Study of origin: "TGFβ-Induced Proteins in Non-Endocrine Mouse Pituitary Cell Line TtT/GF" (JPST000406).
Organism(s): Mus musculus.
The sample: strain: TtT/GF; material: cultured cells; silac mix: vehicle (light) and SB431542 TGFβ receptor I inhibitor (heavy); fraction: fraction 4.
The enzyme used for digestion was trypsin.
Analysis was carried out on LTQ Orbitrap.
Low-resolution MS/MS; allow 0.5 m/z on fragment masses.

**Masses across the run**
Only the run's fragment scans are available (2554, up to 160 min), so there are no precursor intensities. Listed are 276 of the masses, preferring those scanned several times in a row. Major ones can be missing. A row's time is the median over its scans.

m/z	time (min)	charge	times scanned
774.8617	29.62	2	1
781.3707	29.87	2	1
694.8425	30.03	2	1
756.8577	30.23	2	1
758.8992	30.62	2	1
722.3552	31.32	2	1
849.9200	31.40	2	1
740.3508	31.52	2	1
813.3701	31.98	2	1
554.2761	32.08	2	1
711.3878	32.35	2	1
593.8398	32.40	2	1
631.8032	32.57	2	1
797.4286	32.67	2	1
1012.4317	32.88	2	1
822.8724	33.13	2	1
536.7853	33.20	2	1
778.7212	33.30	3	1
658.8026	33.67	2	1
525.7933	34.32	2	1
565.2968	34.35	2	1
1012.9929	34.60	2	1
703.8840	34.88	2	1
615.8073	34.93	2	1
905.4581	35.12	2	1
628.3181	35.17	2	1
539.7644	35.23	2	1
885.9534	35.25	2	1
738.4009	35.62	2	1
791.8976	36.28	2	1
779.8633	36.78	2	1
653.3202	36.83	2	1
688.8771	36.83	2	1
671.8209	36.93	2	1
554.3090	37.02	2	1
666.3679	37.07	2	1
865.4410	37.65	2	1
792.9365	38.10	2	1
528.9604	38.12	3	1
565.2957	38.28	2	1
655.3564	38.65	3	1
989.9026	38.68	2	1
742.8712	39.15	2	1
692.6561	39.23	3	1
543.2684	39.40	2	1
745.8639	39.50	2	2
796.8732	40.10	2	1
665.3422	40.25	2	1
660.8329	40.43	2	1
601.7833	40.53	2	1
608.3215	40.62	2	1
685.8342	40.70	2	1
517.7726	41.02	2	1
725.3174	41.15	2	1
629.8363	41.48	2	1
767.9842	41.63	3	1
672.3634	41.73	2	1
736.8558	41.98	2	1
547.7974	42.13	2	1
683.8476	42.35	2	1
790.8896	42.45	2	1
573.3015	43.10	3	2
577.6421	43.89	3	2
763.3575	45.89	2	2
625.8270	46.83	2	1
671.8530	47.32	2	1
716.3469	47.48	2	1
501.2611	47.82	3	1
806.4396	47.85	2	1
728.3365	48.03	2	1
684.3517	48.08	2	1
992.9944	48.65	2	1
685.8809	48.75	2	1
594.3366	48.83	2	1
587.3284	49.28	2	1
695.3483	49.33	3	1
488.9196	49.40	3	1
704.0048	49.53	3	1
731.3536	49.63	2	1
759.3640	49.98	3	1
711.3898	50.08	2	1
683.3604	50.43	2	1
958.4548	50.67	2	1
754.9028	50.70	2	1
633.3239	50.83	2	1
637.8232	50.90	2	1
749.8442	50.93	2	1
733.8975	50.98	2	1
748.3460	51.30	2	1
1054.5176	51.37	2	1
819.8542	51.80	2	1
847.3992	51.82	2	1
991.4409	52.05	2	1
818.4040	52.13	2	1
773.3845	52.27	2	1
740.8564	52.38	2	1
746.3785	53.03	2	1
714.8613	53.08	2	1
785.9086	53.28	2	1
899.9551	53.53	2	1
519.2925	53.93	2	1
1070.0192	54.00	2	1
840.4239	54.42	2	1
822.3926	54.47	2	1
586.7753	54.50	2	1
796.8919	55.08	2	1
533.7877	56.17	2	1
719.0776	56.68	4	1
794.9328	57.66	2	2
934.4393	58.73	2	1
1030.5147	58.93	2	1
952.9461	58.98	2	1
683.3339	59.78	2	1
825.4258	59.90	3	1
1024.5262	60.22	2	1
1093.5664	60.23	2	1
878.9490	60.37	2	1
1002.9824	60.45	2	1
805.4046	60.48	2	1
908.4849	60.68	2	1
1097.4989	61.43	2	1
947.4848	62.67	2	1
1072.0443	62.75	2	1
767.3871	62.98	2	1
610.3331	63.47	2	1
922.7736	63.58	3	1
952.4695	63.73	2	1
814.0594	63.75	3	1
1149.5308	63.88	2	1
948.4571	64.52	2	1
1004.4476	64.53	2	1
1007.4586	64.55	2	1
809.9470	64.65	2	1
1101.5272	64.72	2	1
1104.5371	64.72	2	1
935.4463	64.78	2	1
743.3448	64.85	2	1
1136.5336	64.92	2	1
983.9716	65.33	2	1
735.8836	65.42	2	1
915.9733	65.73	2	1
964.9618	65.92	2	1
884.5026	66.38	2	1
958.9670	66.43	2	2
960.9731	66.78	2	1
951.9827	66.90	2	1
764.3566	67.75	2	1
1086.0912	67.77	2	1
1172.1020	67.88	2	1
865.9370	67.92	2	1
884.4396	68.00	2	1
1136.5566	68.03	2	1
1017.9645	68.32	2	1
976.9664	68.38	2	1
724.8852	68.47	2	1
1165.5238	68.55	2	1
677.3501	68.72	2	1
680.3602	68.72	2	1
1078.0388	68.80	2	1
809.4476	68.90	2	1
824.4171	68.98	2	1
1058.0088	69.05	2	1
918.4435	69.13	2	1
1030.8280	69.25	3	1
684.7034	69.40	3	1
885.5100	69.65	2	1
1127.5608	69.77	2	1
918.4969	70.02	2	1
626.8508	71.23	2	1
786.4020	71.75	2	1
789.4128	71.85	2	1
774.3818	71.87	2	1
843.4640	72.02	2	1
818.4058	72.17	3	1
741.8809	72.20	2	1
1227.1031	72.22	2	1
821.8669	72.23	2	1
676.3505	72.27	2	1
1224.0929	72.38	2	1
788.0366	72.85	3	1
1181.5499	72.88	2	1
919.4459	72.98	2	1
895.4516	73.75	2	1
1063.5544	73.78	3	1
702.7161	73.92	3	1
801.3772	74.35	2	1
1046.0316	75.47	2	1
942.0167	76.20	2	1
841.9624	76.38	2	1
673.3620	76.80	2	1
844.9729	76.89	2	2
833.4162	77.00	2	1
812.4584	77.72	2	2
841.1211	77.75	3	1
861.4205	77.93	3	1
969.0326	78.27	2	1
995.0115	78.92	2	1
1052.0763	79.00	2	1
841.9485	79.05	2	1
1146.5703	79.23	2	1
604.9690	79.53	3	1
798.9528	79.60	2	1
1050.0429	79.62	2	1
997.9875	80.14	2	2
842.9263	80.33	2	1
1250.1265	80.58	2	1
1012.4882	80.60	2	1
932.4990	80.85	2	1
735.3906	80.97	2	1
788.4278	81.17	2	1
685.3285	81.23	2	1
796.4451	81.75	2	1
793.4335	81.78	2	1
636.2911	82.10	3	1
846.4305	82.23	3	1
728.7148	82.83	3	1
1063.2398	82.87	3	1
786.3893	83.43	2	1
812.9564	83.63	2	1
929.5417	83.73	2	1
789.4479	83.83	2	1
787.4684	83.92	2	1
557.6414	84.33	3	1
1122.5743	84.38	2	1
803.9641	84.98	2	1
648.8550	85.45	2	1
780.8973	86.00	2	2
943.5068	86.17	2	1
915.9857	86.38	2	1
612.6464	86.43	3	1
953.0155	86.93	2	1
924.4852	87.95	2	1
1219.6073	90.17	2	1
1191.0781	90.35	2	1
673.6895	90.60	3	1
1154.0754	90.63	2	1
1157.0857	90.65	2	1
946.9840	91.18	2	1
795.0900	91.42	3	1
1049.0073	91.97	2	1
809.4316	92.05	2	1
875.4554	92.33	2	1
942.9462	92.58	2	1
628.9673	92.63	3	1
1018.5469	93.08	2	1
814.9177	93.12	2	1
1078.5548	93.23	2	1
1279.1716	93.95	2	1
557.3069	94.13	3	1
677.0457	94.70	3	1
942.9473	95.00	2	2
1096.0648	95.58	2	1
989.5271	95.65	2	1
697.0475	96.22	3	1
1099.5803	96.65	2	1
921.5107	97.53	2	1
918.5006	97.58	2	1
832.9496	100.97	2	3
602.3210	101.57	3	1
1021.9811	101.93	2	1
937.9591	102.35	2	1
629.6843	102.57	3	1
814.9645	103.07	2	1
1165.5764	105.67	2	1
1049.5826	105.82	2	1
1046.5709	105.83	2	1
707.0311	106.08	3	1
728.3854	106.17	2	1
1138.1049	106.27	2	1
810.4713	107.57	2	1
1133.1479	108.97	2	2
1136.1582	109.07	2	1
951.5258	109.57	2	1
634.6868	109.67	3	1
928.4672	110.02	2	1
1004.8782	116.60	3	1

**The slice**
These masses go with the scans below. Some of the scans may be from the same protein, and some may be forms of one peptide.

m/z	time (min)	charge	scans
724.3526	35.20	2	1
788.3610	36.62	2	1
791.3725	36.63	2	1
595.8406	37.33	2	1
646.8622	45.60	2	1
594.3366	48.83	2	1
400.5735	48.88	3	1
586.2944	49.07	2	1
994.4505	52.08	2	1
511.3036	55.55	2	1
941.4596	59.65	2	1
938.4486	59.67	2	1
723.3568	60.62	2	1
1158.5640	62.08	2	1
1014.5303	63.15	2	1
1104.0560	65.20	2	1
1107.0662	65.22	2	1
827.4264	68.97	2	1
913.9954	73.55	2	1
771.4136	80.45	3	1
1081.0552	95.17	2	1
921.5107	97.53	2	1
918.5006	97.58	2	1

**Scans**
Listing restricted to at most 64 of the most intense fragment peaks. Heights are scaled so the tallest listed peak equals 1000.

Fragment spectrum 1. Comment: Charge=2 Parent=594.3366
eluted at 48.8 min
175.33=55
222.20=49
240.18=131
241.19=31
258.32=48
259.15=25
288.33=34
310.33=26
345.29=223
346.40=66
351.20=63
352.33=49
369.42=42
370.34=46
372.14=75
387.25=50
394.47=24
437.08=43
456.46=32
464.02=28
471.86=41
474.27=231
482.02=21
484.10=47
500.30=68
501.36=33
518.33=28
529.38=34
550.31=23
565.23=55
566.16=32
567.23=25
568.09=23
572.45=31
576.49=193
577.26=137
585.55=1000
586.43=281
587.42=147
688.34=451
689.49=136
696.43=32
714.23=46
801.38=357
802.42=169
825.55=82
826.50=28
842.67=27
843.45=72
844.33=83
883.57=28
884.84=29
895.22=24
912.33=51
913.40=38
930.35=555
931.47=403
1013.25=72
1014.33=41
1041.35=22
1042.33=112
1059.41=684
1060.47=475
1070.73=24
Top candidate: KEELTLEGIR
P(correct): 0.99
Protein: Eukaryotic initiation factor 4A-I (Eif4a1, P60843)
Matched peaks: 240.18 -> b2-H2O+; 258.32 -> b2+; 288.33 -> y2+; 345.29 -> y3+; 387.25 -> b3+; 474.27 -> y4+; 500.30 -> b4+; 585.55 -> p-H2O++; 688.34 -> y6+; 689.49 -> y6+ 13C; 696.43 -> b6-H2O+; 714.23 -> b6+; 801.38 -> y7+; 802.42 -> y7+ 13C; 825.55 -> b7-H2O+; 843.45 -> b7+; 930.35 -> y8+; 931.47 -> y8+ 13C; 1059.41 -> y9+; 1060.47 -> y9+ 13C

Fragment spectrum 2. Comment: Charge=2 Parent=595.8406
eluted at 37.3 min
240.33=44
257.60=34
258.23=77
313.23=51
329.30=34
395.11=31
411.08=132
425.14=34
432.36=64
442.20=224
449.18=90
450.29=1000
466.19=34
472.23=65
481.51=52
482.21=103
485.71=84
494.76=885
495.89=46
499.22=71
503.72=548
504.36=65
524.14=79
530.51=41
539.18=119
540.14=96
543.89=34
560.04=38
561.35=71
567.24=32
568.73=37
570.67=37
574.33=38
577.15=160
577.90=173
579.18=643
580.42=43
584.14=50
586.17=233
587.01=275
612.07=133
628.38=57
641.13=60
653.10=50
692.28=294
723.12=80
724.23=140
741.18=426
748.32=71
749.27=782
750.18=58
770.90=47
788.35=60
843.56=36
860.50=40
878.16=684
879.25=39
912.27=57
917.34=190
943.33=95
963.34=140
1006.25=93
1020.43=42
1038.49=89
Top candidate: LAQEGLEPTVK(+6)
P(correct): 0.99
Protein: Nesprin-3 (Syne3, Q4FZC9)
Matched peaks: 425.14 -> b4-NH3+; 442.20 -> b4+; 450.29 -> y4+; 482.21 -> b5-NH3+; 494.76 -> y9-H2O++; 499.22 -> b5+; 503.72 -> y9++; 539.18 -> y10++; 579.18 -> y5+; 584.14 -> a6+; 587.01 -> p-H2O++; 612.07 -> b6+; 692.28 -> y6+; 723.12 -> b7-H2O+; 724.23 -> b7-NH3+; 741.18 -> b7+; 749.27 -> y7+; 750.18 -> y7+ 13C; 878.16 -> y8+; 879.25 -> y8+ 13C; 1006.25 -> y9+; 1020.43 -> b10-H2O+; 1038.49 -> b10+

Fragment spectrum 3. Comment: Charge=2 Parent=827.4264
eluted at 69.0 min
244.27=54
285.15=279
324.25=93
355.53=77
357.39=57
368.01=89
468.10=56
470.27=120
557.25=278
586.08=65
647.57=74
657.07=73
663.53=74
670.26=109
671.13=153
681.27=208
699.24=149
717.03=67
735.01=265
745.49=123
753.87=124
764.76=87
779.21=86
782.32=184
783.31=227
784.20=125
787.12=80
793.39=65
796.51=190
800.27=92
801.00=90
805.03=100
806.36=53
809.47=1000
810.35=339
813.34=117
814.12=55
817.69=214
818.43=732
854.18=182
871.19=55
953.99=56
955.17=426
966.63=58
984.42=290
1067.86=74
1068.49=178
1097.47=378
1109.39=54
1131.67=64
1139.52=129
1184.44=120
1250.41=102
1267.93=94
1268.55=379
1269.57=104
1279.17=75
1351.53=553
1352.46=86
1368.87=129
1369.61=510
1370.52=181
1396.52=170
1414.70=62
Top candidate: FHTEALTALLSDDSK(+6)
P(correct): 0.99
Protein: Eukaryotic peptide chain release factor subunit 1 (Etf1, Q8BWY3)
Matched peaks: 285.15 -> b2+; 368.01 -> b3-H2O+; 557.25 -> y5+; 586.08 -> b5+; 670.26 -> y6+; 681.27 -> b6-H2O+; 699.24 -> b6+; 753.87 -> y14++; 782.32 -> b7-H2O+; 783.31 -> y7+; 784.20 -> y7+ 13C; 800.27 -> b7+; 818.43 -> p-H2O++; 871.19 -> b8+; 984.42 -> b9+; 1068.49 -> y10+; 1097.47 -> b10+; 1139.52 -> y11+; 1184.44 -> b11+; 1268.55 -> y12+; 1269.57 -> y12+ 13C; 1369.61 -> y13+; 1370.52 -> y13+ 13C; 1396.52 -> b13-H2O+; 1414.70 -> b13+

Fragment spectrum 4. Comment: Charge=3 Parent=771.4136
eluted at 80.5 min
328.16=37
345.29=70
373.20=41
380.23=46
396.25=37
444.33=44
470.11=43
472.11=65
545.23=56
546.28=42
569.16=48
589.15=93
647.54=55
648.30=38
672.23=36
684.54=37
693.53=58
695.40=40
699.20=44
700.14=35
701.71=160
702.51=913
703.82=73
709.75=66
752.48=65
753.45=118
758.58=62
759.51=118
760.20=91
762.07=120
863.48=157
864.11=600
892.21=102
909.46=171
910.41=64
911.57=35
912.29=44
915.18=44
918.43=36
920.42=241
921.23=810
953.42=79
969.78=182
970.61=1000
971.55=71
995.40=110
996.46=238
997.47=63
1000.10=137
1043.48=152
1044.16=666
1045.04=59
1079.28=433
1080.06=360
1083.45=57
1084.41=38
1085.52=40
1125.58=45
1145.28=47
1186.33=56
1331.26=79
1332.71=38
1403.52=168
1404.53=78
Top candidate: GPAFVNPLIPENK(+6)EEEELFK(+6)
P(correct): 0.90
Protein: Acyl-coenzyme A thioesterase 9, mitochondrial (Acot9, Q9R0X4)
Matched peaks: 373.20 -> b4+; 396.25 -> y3-NH3+; 472.11 -> b5+; 589.15 -> y9++; 702.51 -> y11++; 864.11 -> y14++; 909.46 -> b9+; 910.41 -> b9+ 13C; 921.23 -> y15++; 970.61 -> y16++; 1044.16 -> y17++; 1079.28 -> y18++; 1403.52 -> y11+; 1404.53 -> y11+ 13C

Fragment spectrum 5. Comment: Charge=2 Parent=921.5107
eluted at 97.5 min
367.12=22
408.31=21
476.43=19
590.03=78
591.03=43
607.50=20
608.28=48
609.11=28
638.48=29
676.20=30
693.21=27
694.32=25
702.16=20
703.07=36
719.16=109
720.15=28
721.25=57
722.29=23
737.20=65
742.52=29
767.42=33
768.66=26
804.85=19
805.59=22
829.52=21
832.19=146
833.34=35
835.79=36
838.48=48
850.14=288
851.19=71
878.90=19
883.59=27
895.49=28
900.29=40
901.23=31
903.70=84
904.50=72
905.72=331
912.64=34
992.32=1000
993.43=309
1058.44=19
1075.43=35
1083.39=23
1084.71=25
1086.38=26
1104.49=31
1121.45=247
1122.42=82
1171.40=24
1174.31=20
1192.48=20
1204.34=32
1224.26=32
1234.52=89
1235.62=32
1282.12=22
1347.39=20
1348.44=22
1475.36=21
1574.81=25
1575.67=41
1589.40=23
Top candidate: LSFFLLEPGAETGLVSR(+6)
P(correct): 0.99
Protein: Protocadherin gamma-C3 (Pcdhgc3, Q91XX1)
Matched peaks: 367.12 -> y3+; 608.28 -> b5+; 693.21 -> a6+; 721.25 -> b6+; 722.29 -> b6+ 13C; 767.42 -> y7+; 832.19 -> b7-H2O+; 833.34 -> b7-H2O+ 13C; 838.48 -> y8+; 850.14 -> b7+; 851.19 -> b7+ 13C; 895.49 -> y9+; 992.32 -> y10+; 993.43 -> y10+ 13C; 1075.43 -> b10+; 1104.49 -> y11-NH3+; 1121.45 -> y11+; 1122.42 -> y11+ 13C; 1204.34 -> b11+; 1234.52 -> y12+; 1235.62 -> y12+ 13C; 1574.81 -> b15+

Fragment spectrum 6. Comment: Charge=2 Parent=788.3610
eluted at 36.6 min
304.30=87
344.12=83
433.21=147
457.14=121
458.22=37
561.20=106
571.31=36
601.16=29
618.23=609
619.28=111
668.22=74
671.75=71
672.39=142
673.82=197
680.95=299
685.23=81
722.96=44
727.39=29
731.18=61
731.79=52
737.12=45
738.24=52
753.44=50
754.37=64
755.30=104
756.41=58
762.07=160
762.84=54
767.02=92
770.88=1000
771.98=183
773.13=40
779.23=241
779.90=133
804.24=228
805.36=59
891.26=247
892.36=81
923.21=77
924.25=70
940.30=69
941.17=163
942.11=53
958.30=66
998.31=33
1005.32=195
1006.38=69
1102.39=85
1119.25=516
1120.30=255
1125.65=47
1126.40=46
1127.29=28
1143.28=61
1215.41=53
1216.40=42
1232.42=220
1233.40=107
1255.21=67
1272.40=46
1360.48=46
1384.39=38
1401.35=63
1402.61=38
Top candidate: NTQINNSWGQEER
P(correct): 0.99
Protein: Galectin-9 (Lgals9, O08573)
Matched peaks: 344.12 -> b3+; 433.21 -> y3+; 457.14 -> b4+; 458.22 -> b4+ 13C; 561.20 -> y4+; 571.31 -> b5+; 601.16 -> y5-NH3+; 618.23 -> y5+; 619.28 -> y5+ 13C; 668.22 -> b6-NH3+; 680.95 -> y11++; 685.23 -> b6+; 731.18 -> y12++; 754.37 -> b7-H2O+; 755.30 -> b7-NH3+; 756.41 -> b7-NH3+ 13C; 779.23 -> p-H2O++; 804.24 -> y6+; 805.36 -> y6+ 13C; 891.26 -> y7+; 892.36 -> y7+ 13C; 940.30 -> b8-H2O+; 958.30 -> b8+; 998.31 -> b9-NH3+; 1005.32 -> y8+; 1006.38 -> y8+ 13C; 1102.39 -> y9-NH3+; 1119.25 -> y9+; 1120.30 -> y9+ 13C; 1143.28 -> b10+; 1215.41 -> y10-NH3+; 1216.40 -> y10-NH3+ 13C; 1232.42 -> y10+; 1233.40 -> y10+ 13C; 1272.40 -> b11+; 1360.48 -> y11+; 1384.39 -> b12-NH3+; 1401.35 -> b12+

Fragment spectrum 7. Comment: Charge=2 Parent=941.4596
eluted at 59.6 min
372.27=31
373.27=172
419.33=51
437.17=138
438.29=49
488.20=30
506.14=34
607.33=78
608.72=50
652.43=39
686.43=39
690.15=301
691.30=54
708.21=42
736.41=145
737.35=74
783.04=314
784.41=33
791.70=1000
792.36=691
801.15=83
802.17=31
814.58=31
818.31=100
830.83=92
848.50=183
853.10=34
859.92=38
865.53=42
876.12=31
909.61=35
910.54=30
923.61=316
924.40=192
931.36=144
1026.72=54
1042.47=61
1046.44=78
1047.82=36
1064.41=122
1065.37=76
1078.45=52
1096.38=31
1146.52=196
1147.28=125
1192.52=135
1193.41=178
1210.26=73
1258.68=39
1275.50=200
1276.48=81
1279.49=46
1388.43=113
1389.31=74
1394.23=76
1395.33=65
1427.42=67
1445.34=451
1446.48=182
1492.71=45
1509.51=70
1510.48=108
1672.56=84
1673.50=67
Top candidate: WLHGLESQIQSDDYGK(+6)
P(correct): 0.99
Protein: Spectrin beta chain, non-erythrocytic 1 (Sptbn1, Q62261)
Matched peaks: 373.27 -> y3+; 419.33 -> b3-H2O+; 437.17 -> b3+; 438.29 -> b3+ 13C; 488.20 -> y4+; 607.33 -> b5+; 690.15 -> y6+; 691.30 -> y6+ 13C; 708.21 -> a6+; 736.41 -> b6+; 737.35 -> b6+ 13C; 783.04 -> y14-H2O++; 791.70 -> y14++; 801.15 -> y7-NH3+; 802.17 -> y7-NH3+ 13C; 818.31 -> y7+; 848.50 -> y15++; 931.36 -> y8+; 1042.47 -> y9-NH3+; 1046.44 -> b9-H2O+; 1064.41 -> b9+; 1065.37 -> b9+ 13C; 1146.52 -> y10+; 1192.52 -> b10+; 1275.50 -> y11+; 1276.48 -> y11+ 13C; 1279.49 -> b11+; 1388.43 -> y12+; 1389.31 -> y12+ 13C; 1445.34 -> y13+; 1446.48 -> y13+ 13C; 1492.71 -> b13-NH3+; 1509.51 -> b13+; 1672.56 -> b14+; 1673.50 -> b14+ 13C

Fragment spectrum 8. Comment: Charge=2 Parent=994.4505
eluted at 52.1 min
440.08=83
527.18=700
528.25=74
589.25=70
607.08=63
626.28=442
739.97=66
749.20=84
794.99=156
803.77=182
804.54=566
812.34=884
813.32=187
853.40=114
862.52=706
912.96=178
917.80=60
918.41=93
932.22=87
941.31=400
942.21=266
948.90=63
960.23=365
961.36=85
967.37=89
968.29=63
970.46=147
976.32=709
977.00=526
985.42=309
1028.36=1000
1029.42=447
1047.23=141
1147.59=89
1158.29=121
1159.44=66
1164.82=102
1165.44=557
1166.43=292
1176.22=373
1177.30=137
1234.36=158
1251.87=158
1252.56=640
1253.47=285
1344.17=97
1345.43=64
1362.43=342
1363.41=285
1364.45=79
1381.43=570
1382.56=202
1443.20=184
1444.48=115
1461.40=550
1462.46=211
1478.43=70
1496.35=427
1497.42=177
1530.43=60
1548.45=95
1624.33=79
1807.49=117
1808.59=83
Top candidate: YTVQDESHSEWVSC(cam)VR(+6)
P(correct): 0.99
Protein: Small ribosomal subunit protein RACK1 (Rack1, P68040)
Matched peaks: 440.08 -> y3+; 527.18 -> y4+; 528.25 -> y4+ 13C; 589.25 -> b5-H2O+; 607.08 -> b5+; 626.28 -> y5+; 739.97 -> y12-H2O++; 749.20 -> y12++; 803.77 -> y13-H2O++; 812.34 -> y6+; 813.32 -> y6+ 13C; 853.40 -> y14-H2O++; 862.52 -> y14++; 912.96 -> y15++; 932.22 -> a8+; 941.31 -> y7+; 960.23 -> b8+; 961.36 -> b8+ 13C; 985.42 -> p-H2O++; 1028.36 -> y8+; 1029.42 -> y8+ 13C; 1047.23 -> b9+; 1158.29 -> b10-H2O+; 1165.44 -> y9+; 1166.43 -> y9+ 13C; 1176.22 -> b10+; 1177.30 -> b10+ 13C; 1234.36 -> y10-H2O+; 1252.56 -> y10+; 1253.47 -> y10+ 13C; 1345.43 -> b11-NH3+; 1362.43 -> b11+; 1363.41 -> b11+ 13C; 1381.43 -> y11+; 1382.56 -> y11+ 13C; 1444.48 -> b12-NH3+; 1461.40 -> b12+; 1462.46 -> b12+ 13C; 1478.43 -> y12-H2O+; 1496.35 -> y12+; 1497.42 -> y12+ 13C; 1530.43 -> b13-H2O+; 1548.45 -> b13+; 1807.49 -> b15+; 1808.59 -> b15+ 13C

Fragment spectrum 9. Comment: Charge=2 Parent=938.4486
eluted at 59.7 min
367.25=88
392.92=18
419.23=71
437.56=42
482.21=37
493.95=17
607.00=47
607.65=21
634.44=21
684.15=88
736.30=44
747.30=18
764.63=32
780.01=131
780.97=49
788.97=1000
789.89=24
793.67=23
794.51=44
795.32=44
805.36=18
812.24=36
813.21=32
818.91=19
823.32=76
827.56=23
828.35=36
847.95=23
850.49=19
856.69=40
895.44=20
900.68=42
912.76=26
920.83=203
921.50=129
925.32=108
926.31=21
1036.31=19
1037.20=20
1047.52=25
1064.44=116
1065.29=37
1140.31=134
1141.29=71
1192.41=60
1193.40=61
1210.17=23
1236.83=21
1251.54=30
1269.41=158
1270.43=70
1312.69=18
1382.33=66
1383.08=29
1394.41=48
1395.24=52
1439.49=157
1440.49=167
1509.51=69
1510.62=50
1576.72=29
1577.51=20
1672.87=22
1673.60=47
Against scan 7, the neutral mass is about 6.02 Da lighter. The peaks in common include scan 7's b6+, b9+, b10+ and b13+. Moved by the same mass: that scan's y4+ to 482.21, y6+ to 684.15, y7+ to 812.24, y8+ to 925.32, y10+ to 1140.31.
Top candidate: WLHGLESQIQSDDYGK
P(correct): 0.99
Protein: Spectrin beta chain, non-erythrocytic 1 (Sptbn1, Q62261)
Matched peaks: 482.21 -> y4+; 684.15 -> y6+; 736.30 -> b6+; 788.97 -> y14++; 795.32 -> a7+; 812.24 -> y7+; 823.32 -> b7+; 925.32 -> y8+; 926.31 -> y8+ 13C; 1047.52 -> b9-NH3+; 1064.44 -> b9+; 1065.29 -> b9+ 13C; 1140.31 -> y10+; 1141.29 -> y10+ 13C; 1192.41 -> b10+; 1269.41 -> y11+; 1270.43 -> y11+ 13C; 1394.41 -> b12+; 1395.24 -> b12+ 13C; 1439.49 -> y13+; 1440.49 -> y13+ 13C; 1509.51 -> b13+; 1510.62 -> b13+ 13C; 1576.72 -> y14+

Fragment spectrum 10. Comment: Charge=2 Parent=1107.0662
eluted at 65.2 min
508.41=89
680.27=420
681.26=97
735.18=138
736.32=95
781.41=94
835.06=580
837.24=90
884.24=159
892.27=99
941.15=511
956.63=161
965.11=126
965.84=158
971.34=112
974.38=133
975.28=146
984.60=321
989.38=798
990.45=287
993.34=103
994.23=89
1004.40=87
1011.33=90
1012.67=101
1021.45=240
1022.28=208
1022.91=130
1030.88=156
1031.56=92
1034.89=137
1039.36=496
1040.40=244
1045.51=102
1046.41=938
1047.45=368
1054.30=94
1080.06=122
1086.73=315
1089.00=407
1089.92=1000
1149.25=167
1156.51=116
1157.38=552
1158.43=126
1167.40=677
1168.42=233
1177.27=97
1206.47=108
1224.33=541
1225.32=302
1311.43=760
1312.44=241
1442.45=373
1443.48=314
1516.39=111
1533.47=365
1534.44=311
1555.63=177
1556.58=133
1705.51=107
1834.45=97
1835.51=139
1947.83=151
Top candidate: GSTSPDLLMHQGPPDTAEIIK(+6)
P(correct): 0.99
Protein: Alpha-ketoglutarate dehydrogenase component 4 (Kgd4, Q9CQX8)
Matched peaks: 680.27 -> y6+; 681.26 -> y6+ 13C; 835.06 -> y15++; 884.24 -> b9-H2O+; 892.27 -> y8+ or y16++; 941.15 -> y17++; 971.34 -> y9-H2O+; 974.38 -> b19++; 984.60 -> y18++; 989.38 -> y9+; 990.45 -> y9+ 13C; 1011.33 -> a10+; 1030.88 -> b20++; 1034.89 -> y19++; 1039.36 -> b10+; 1040.40 -> b10+ 13C; 1046.41 -> y10+; 1047.45 -> y10+ 13C; 1156.51 -> y11-H2O+; 1167.40 -> b11+; 1168.42 -> b11+ 13C; 1206.47 -> b12-H2O+; 1224.33 -> b12+; 1225.32 -> b12+ 13C; 1311.43 -> y12+; 1312.44 -> y12+ 13C; 1442.45 -> y13+; 1443.48 -> y13+ 13C; 1533.47 -> b15+; 1534.44 -> b15+ 13C; 1555.63 -> y14+; 1556.58 -> y14+ 13C; 1705.51 -> b17+; 1947.83 -> b19+

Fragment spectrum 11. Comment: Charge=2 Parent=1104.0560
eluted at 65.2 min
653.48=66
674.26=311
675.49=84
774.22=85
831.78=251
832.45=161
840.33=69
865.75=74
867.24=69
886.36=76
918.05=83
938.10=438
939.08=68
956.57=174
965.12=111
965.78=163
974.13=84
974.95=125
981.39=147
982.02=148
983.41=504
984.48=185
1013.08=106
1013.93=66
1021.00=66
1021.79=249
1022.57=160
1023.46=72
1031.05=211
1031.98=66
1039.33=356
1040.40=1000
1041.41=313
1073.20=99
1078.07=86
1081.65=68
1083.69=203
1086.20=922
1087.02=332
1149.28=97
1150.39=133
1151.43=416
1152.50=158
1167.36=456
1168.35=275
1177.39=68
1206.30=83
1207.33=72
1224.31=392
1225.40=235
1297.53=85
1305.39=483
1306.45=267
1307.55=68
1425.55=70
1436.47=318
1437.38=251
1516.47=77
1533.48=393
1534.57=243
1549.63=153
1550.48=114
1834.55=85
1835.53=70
Against scan 10, this peptide measures about 6.02 Da lighter. Shared peaks include scan 10's b10+, b11+, b12+, b15+ and b20++. Shifted by that mass: that scan's y6+ to 674.26, y9+ to 983.41, y10+ to 1040.40, y12+ to 1305.39, y13+ to 1436.47.
Top candidate: GSTSPDLLMHQGPPDTAEIIK
P(correct): 0.99
Protein: Alpha-ketoglutarate dehydrogenase component 4 (Kgd4, Q9CQX8)
Matched peaks: 674.26 -> y6+; 831.78 -> y15++; 886.36 -> y8+; 938.10 -> y17++; 981.39 -> y18++; 983.41 -> y9+; 984.48 -> y9+ 13C; 1031.05 -> b20++; 1039.33 -> b10+; 1040.40 -> y10+; 1041.41 -> y10+ 13C; 1149.28 -> b11-H2O+; 1150.39 -> y11-H2O+ or b11-NH3+; 1151.43 -> y11-NH3+; 1152.50 -> y11-NH3+ 13C; 1167.36 -> b11+; 1206.30 -> b12-H2O+; 1224.31 -> b12+; 1225.40 -> b12+ 13C; 1305.39 -> y12+; 1306.45 -> y12+ 13C; 1436.47 -> y13+; 1437.38 -> y13+ 13C; 1516.47 -> b15-NH3+; 1533.48 -> b15+; 1534.57 -> b15+ 13C; 1549.63 -> y14+; 1550.48 -> y14+ 13C; 1834.55 -> b18+; 1835.53 -> b18+ 13C

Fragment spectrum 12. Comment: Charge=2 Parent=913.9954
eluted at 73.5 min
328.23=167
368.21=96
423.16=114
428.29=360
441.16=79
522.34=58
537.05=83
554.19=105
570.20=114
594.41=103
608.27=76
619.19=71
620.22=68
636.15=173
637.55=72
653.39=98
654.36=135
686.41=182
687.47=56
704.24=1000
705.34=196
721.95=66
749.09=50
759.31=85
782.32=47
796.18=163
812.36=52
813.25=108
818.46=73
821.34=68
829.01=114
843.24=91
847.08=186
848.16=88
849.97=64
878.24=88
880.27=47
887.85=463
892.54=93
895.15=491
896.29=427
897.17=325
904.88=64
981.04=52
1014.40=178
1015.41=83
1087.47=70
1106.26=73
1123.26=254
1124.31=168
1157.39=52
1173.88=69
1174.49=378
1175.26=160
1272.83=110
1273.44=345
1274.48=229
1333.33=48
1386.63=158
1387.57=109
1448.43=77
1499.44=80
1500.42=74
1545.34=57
Top candidate: NNVLIVC(cam)VPNPPLDEK(+6)
P(correct): 0.99
Protein: Nuclear pore complex protein Nup50 (Nup50, Q9JIH2)
Matched peaks: 423.16 -> b4-H2O+; 441.16 -> b4+; 537.05 -> b5-NH3+; 554.19 -> b5+; 636.15 -> b6-NH3+; 653.39 -> b6+; 704.24 -> y6+; 705.34 -> y6+ 13C; 796.18 -> b7-NH3+; 813.25 -> b7+; 818.46 -> y7+; 904.88 -> p-H2O++; 1014.40 -> y9+; 1015.41 -> y9+ 13C; 1157.39 -> y10-NH3+; 1174.49 -> y10+; 1273.44 -> y11+; 1274.48 -> y11+ 13C; 1386.63 -> y12+; 1387.57 -> y12+ 13C

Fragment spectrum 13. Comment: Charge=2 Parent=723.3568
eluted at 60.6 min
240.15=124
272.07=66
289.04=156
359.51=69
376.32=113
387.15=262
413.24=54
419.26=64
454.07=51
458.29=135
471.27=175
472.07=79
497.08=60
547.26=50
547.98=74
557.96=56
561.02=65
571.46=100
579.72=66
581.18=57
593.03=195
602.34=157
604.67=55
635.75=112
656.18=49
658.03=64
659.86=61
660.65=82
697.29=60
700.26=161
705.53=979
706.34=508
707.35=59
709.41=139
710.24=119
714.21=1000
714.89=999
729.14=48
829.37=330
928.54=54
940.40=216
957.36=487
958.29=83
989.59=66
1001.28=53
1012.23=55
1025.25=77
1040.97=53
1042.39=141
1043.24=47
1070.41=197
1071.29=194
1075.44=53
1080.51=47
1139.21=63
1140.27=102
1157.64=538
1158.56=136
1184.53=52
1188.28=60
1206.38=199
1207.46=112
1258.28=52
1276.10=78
Top candidate: C(cam)QSLQEELAFSK(+6)
P(correct): 0.99
Protein: Lamin-B2 (Lmnb2, P21619)
Matched peaks: 240.15 -> y2+; 272.07 -> b2-NH3+; 289.04 -> b2+; 376.32 -> b3+; 387.15 -> y3+; 458.29 -> y4+; 471.27 -> b4-H2O+; 571.46 -> y5+; 700.26 -> y6+; 714.21 -> p-H2O++; 729.14 -> b6-NH3+; 829.37 -> y7+; 940.40 -> y8-NH3+; 957.36 -> y8+; 958.29 -> y8+ 13C; 1042.39 -> b9-NH3+; 1043.24 -> b9-NH3+ 13C; 1070.41 -> y9+; 1157.64 -> y10+; 1158.56 -> y10+ 13C; 1206.38 -> b10+; 1207.46 -> b10+ 13C

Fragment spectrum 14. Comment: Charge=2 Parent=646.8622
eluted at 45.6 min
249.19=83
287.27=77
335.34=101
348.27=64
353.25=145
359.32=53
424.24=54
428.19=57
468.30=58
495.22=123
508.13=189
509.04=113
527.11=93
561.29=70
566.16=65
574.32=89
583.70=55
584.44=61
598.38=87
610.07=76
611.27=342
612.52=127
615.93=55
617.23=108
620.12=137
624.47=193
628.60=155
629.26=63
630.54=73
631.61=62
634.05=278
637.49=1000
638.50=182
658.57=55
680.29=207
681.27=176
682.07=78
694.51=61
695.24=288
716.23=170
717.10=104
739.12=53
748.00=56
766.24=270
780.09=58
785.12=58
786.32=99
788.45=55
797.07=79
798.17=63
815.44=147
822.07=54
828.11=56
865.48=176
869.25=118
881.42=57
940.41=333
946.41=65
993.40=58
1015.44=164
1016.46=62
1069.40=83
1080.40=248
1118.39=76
Top candidate: VLSGAVAAEAAEAK(+6)
P(correct): 0.99
Protein: Spliceosome associated factor 3, U4/U6 recycling protein (Sart3, Q9JLI8)
Matched peaks: 348.27 -> y7++; 353.25 -> y3+; 424.24 -> y4+; 428.19 -> b5+; 495.22 -> y5+; 527.11 -> b6+; 598.38 -> b7+; 624.47 -> y6+; 637.49 -> p-H2O++; 695.24 -> y7+; 766.24 -> y8+; 865.48 -> y9+; 869.25 -> b10+; 940.41 -> b11+; 993.40 -> y11+; 1069.40 -> b12+; 1080.40 -> y12+

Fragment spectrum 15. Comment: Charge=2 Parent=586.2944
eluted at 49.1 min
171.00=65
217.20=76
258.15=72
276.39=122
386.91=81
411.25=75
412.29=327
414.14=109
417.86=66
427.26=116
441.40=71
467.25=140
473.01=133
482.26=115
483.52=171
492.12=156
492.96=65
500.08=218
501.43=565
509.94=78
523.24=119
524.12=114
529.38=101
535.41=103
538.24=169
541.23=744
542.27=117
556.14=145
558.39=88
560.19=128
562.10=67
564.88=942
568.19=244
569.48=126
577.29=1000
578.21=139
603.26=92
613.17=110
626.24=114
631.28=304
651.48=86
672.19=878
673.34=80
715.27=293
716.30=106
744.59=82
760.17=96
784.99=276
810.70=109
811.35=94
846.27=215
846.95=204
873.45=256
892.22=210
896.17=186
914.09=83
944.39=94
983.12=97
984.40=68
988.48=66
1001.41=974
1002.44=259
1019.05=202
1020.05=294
Top candidate: AVSEIMEMQK(+6)
P(correct): 0.99
Protein: Inhibitor of nuclear factor kappa-B kinase-interacting protein (Ikbip, Q9DBZ1)
Matched peaks: 171.00 -> b2+; 258.15 -> b3+; 386.91 -> b4+; 412.29 -> y3+; 482.26 -> b5-H2O+; 500.08 -> b5+; 501.43 -> y8++; 523.24 -> y4-H2O+; 541.23 -> y4+; 542.27 -> y4+ 13C; 577.29 -> p-H2O++; 613.17 -> b6-H2O+; 631.28 -> b6+; 672.19 -> y5+; 673.34 -> y5+ 13C; 760.17 -> b7+; 873.45 -> b8-H2O+; 984.40 -> y8-NH3+; 1001.41 -> y8+; 1002.44 -> y8+ 13C

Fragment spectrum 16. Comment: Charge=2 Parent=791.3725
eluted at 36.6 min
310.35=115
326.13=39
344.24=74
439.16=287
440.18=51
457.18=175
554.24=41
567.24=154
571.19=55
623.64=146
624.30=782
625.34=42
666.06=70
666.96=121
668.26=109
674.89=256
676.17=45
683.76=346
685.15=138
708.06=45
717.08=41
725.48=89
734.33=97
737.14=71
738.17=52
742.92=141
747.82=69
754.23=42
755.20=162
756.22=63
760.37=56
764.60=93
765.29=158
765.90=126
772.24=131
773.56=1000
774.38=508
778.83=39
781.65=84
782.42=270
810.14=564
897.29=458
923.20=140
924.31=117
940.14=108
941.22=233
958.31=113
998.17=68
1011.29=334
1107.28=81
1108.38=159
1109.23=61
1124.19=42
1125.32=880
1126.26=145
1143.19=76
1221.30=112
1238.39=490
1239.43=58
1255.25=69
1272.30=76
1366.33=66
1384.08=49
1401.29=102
Relative to scan 6, the neutral mass is about 6.02 Da heavier. Shared peaks include scan 6's b3+, b4+, b5+, b6+, b8+, b11+ and b12+. Shifted by that mass: scan 6's y4+ to 567.24, y5+ to 624.30, y6+ to 810.14, y7+ to 897.29, y8+ to 1011.29.
Top candidate: NTQINNSWGQEER(+6)
P(correct): 0.99
Protein: Galectin-9 (Lgals9, O08573)
Matched peaks: 326.13 -> b3-H2O+; 344.24 -> b3+; 439.16 -> y3+ or b4-H2O+; 457.18 -> b4+; 554.24 -> b5-NH3+; 567.24 -> y4+; 571.19 -> b5+; 624.30 -> y5+; 625.34 -> y5+ 13C; 668.26 -> b6-NH3+; 674.89 -> y11-H2O++; 683.76 -> y11++; 685.15 -> b6+; 734.33 -> y12++; 754.23 -> b7-H2O+; 755.20 -> b7-NH3+; 756.22 -> b7-NH3+ 13C; 772.24 -> b7+; 782.42 -> p-H2O++; 810.14 -> y6+; 897.29 -> y7+; 941.22 -> b8-NH3+; 958.31 -> b8+; 998.17 -> b9-NH3+; 1011.29 -> y8+; 1107.28 -> y9-H2O+; 1108.38 -> y9-NH3+; 1109.23 -> y9-NH3+ 13C; 1125.32 -> y9+; 1126.26 -> y9+ 13C; 1238.39 -> y10+; 1239.43 -> y10+ 13C; 1272.30 -> b11+; 1366.33 -> y11+; 1401.29 -> b12+

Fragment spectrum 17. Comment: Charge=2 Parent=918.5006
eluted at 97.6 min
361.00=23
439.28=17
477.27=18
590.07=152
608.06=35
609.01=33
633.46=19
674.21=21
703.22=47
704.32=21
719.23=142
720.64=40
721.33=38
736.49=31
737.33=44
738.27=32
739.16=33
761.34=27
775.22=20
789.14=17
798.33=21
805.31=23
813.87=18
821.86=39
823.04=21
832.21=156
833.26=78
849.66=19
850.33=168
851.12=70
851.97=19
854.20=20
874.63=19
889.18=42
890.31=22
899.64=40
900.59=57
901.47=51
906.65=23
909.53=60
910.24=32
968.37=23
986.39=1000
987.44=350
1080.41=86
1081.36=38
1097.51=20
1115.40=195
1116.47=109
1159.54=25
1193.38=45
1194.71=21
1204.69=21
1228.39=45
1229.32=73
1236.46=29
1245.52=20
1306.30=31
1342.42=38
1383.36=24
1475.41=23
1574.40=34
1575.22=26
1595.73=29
Against scan 5, this peptide measures about 6.02 Da lighter. Recurring here: that scan's b5+, b6+ and b7+. Shifted by that mass: that scan's y3+ to 361.00, y7+ to 761.34, y9+ to 889.18, y10+ to 986.39, y11+ to 1115.40.
Top candidate: LSFFLLEPGAETGLVSR
P(correct): 0.99
Protein: Protocadherin gamma-C3 (Pcdhgc3, Q91XX1)
Matched peaks: 361.00 -> y3+; 590.07 -> b5-H2O+; 608.06 -> b5+; 703.22 -> b6-H2O+; 704.32 -> b6-H2O+ 13C; 721.33 -> b6+; 761.34 -> y7+; 832.21 -> y8+ or b7-H2O+; 850.33 -> b7+; 889.18 -> y9+; 890.31 -> y9+ 13C; 909.53 -> p-H2O++; 968.37 -> y10-H2O+; 986.39 -> y10+; 987.44 -> y10+ 13C; 1097.51 -> y11-H2O+; 1115.40 -> y11+; 1116.47 -> y11+ 13C; 1228.39 -> y12+

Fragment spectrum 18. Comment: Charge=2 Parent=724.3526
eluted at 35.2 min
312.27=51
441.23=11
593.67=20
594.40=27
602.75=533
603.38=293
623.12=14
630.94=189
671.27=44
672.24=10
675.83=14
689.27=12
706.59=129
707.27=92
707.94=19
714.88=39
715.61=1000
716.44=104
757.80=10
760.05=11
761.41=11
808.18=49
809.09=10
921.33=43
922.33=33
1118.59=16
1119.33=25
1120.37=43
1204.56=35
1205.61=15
Top candidate: QDPSVLHTEEMR(+6)
P(correct): 0.99
Protein: Hsc70-interacting protein (St13, Q99L47)
Matched peaks: 312.27 -> y2+; 441.23 -> y3+; 593.67 -> y10-H2O++; 602.75 -> y10++; 671.27 -> y5+; 672.24 -> y5+ 13C; 715.61 -> p-H2O++; 808.18 -> y6+; 809.09 -> y6+ 13C; 921.33 -> y7+; 1119.33 -> b10-NH3+; 1204.56 -> y10+; 1205.61 -> y10+ 13C

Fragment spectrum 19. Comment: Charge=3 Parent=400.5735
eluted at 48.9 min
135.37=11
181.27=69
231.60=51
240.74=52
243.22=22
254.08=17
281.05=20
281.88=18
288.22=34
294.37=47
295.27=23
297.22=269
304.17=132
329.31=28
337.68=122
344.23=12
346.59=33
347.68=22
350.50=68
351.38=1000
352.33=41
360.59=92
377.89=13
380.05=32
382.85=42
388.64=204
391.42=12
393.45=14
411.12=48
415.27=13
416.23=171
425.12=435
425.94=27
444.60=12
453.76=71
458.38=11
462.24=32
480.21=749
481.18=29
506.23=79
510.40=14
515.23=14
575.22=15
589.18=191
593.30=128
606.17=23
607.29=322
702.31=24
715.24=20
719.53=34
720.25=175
Top candidate: K(+6)EELTLEGIR(+6)
P(correct): 0.99
Protein: Eukaryotic initiation factor 4A-I (Eif4a1, P60843)
Matched peaks: 181.27 -> y1+; 240.74 -> y4++; 294.37 -> y2+; 297.22 -> y5++; 304.17 -> b5++; 351.38 -> y3+; 352.33 -> y3+ 13C; 360.59 -> b6++; 416.23 -> b7-H2O++; 425.12 -> b7++; 453.76 -> b8++; 462.24 -> y4-H2O+; 480.21 -> y4+; 481.18 -> y4+ 13C; 506.23 -> b4+; 589.18 -> b5-H2O+; 593.30 -> y5+; 607.29 -> b5+; 702.31 -> b6-H2O+; 720.25 -> b6+

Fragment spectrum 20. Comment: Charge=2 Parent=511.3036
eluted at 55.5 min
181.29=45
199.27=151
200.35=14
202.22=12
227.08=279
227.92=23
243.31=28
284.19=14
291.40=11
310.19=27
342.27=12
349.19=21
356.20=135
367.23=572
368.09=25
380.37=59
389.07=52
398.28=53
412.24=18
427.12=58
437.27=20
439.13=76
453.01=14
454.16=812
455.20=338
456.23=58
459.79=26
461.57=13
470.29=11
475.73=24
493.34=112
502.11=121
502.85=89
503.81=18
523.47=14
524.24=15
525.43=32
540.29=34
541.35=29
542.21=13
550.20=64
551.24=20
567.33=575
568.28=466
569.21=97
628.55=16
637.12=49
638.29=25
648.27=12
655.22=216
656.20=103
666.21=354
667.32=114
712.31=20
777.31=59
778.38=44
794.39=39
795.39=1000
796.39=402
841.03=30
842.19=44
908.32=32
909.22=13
Top candidate: LLEVLSGER(+6)
P(correct): 0.50
Competing matches: LLEVISGER(+6), 0.50
These differ only by I and L, which have the same mass.
Protein: Spectrin beta chain, non-erythrocytic 1 (Sptbn1, Q62261) (or a close relative)
Matched peaks, taking the likeliest candidate: 227.08 -> b2+; 310.19 -> y2+; 349.19 -> y3-H2O+; 356.20 -> b3+; 367.23 -> y3+; 368.09 -> y3+ 13C; 398.28 -> y7++; 454.16 -> y4+; 502.11 -> p-H2O++; 540.29 -> a5+; 567.33 -> y5+; 655.22 -> b6+; 656.20 -> b6+ 13C; 666.21 -> y6+; 667.32 -> y6+ 13C; 712.31 -> b7+; 777.31 -> y7-H2O+; 795.39 -> y7+; 796.39 -> y7+ 13C

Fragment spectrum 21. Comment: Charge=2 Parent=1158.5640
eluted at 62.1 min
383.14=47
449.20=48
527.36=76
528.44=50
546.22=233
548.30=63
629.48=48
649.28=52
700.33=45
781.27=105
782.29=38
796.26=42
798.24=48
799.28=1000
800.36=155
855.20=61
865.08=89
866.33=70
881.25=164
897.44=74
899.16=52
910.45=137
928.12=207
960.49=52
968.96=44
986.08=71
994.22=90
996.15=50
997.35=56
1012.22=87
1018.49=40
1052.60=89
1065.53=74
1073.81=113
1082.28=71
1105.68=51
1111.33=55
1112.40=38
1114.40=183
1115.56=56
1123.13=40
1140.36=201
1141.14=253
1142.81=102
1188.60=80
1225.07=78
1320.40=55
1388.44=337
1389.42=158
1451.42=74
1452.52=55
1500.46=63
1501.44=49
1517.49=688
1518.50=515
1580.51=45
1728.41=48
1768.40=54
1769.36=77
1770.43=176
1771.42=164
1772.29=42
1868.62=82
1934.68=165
Top candidate: VIHVVTSEMDNYEPGVYTEK(+6)
P(correct): 0.99
Protein: Catenin alpha-1 (Ctnna1, P26231)
Matched peaks: 383.14 -> y3+; 449.20 -> b4+; 546.22 -> y4+; 548.30 -> b5+; 649.28 -> b6+; 781.27 -> y7-H2O+; 799.28 -> y7+; 800.36 -> y7+ 13C; 865.08 -> b8+; 910.45 -> y8-H2O+; 928.12 -> y8+; 996.15 -> b9+; 1052.60 -> y18++; 1111.33 -> b10+; 1112.40 -> b10+ 13C; 1320.40 -> y11+; 1388.44 -> b12+; 1389.42 -> b12+ 13C; 1451.42 -> y12+; 1452.52 -> y12+ 13C; 1500.46 -> b13-NH3+; 1501.44 -> b13-NH3+ 13C; 1517.49 -> b13+; 1518.50 -> b13+ 13C; 1580.51 -> y13+; 1768.40 -> y15+; 1770.43 -> b16+; 1771.42 -> b16+ 13C

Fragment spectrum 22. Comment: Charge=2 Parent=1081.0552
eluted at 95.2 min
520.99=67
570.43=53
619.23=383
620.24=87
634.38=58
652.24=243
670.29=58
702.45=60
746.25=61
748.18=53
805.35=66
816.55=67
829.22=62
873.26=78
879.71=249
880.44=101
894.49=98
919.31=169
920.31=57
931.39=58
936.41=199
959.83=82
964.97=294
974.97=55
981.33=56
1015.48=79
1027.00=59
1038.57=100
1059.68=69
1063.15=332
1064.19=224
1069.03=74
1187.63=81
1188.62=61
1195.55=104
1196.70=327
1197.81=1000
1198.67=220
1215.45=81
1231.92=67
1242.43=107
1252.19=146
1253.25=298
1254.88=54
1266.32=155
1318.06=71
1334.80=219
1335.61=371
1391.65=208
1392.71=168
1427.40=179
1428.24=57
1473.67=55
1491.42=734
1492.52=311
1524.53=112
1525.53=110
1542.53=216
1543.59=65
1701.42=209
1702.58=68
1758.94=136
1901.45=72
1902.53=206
Top candidate: MTGLGPLPQALYNGEPFDLK
P(correct): 0.99
Protein: UDP-glucose:glycoprotein glucosyltransferase 1 (Uggt2, E9Q4X2)
Matched peaks: 619.23 -> y5+; 620.24 -> y5+ 13C; 652.24 -> b7-H2O+; 670.29 -> b7+; 746.25 -> y13++; 748.18 -> y6+; 805.35 -> y7+; 879.71 -> y16++; 919.31 -> y8+; 920.31 -> y8+ 13C; 936.41 -> y17++; 964.97 -> y18++; 1015.48 -> y19++; 1195.55 -> y10+; 1242.43 -> b12+; 1266.32 -> y11+; 1473.67 -> y13-H2O+; 1491.42 -> y13+; 1492.52 -> y13+ 13C; 1524.53 -> b15-H2O+; 1542.53 -> b15+; 1543.59 -> b15+ 13C; 1701.42 -> y15+; 1702.58 -> y15+ 13C; 1758.94 -> y16+

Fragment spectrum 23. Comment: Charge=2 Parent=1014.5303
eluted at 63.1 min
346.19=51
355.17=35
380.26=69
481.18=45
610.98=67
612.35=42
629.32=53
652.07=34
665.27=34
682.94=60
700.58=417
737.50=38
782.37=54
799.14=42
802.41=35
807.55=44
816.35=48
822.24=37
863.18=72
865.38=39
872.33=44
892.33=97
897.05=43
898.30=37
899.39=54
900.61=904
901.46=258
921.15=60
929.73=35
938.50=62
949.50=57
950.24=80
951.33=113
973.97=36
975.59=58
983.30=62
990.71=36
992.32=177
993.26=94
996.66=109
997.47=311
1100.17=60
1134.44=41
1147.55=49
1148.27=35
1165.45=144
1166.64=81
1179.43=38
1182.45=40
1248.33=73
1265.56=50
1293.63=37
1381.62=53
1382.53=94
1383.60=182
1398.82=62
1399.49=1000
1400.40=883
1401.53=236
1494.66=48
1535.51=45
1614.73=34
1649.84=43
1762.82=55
Top candidate: LDGETIPHFPANQEVLNK(+6)
P(correct): 0.99
Protein: Adenylosuccinate synthetase isozyme 2 (Adss2, P46664)
Matched peaks: 700.58 -> y12++; 863.18 -> b8+; 900.61 -> y16++; 992.32 -> b9-H2O+; 993.26 -> b9-H2O+ 13C; 1147.55 -> y10-H2O+; 1165.45 -> y10+; 1166.64 -> y10+ 13C; 1381.62 -> y12-H2O+; 1382.53 -> y12-NH3+; 1399.49 -> y12+; 1400.40 -> y12+ 13C; 1494.66 -> y13-H2O+

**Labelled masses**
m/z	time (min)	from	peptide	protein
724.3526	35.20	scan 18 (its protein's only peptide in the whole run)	QDPSVLHTEEMR(+6)	St13 (rests on one peptide)
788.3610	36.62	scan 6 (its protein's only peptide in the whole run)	NTQINNSWGQEER	Lgals9 (rests on one peptide)
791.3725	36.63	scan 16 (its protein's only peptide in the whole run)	NTQINNSWGQEER(+6)	Lgals9 (rests on one peptide)
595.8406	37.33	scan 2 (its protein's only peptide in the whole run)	LAQEGLEPTVK(+6)	Syne3 (rests on one peptide)
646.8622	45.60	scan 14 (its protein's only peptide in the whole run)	VLSGAVAAEAAEAK(+6)	Sart3 (rests on one peptide)
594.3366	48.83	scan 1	KEELTLEGIR	Eif4a1
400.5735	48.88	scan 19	K(+6)EELTLEGIR(+6)	Eif4a1
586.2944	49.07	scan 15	AVSEIMEMQK(+6)	Ikbip
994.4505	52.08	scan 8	YTVQDESHSEWVSC(cam)VR(+6)	Rack1
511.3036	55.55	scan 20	LLEVLSGER(+6) (I or L uncertain)	Sptbn1 (or a close relative)
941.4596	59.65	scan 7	WLHGLESQIQSDDYGK(+6)	Sptbn1
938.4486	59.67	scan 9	WLHGLESQIQSDDYGK	Sptbn1
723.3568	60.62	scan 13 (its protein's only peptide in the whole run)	C(cam)QSLQEELAFSK(+6)	Lmnb2 (rests on one peptide)
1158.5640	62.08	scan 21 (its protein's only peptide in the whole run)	VIHVVTSEMDNYEPGVYTEK(+6)	Ctnna1 (rests on one peptide)
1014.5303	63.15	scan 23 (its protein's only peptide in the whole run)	LDGETIPHFPANQEVLNK(+6)	Adss2 (rests on one peptide)
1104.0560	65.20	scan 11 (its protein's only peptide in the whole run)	GSTSPDLLMHQGPPDTAEIIK	Kgd4 (rests on one peptide)
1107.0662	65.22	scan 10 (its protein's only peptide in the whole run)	GSTSPDLLMHQGPPDTAEIIK(+6)	Kgd4 (rests on one peptide)
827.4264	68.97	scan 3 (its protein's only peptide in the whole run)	FHTEALTALLSDDSK(+6)	Etf1 (rests on one peptide)
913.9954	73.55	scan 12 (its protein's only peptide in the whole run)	NNVLIVC(cam)VPNPPLDEK(+6)	Nup50 (rests on one peptide)
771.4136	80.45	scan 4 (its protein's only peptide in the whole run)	GPAFVNPLIPENK(+6)EEEELFK(+6)	Acot9 (rests on one peptide)
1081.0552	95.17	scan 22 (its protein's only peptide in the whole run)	MTGLGPLPQALYNGEPFDLK	Uggt2 (rests on one peptide)
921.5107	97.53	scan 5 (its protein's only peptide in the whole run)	LSFFLLEPGAETGLVSR(+6)	Pcdhgc3 (rests on one peptide)
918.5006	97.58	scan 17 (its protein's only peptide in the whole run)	LSFFLLEPGAETGLVSR	Pcdhgc3 (rests on one peptide)

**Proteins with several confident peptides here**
- Scans 7, 9 and 20: 2 peptides of Spectrin beta chain, non-erythrocytic 1 (Sptbn1, Q62261). These scans cover residues 91-99 and 1395-1410 of its 2363 residues. 1 of the peptides could also come from a close relative.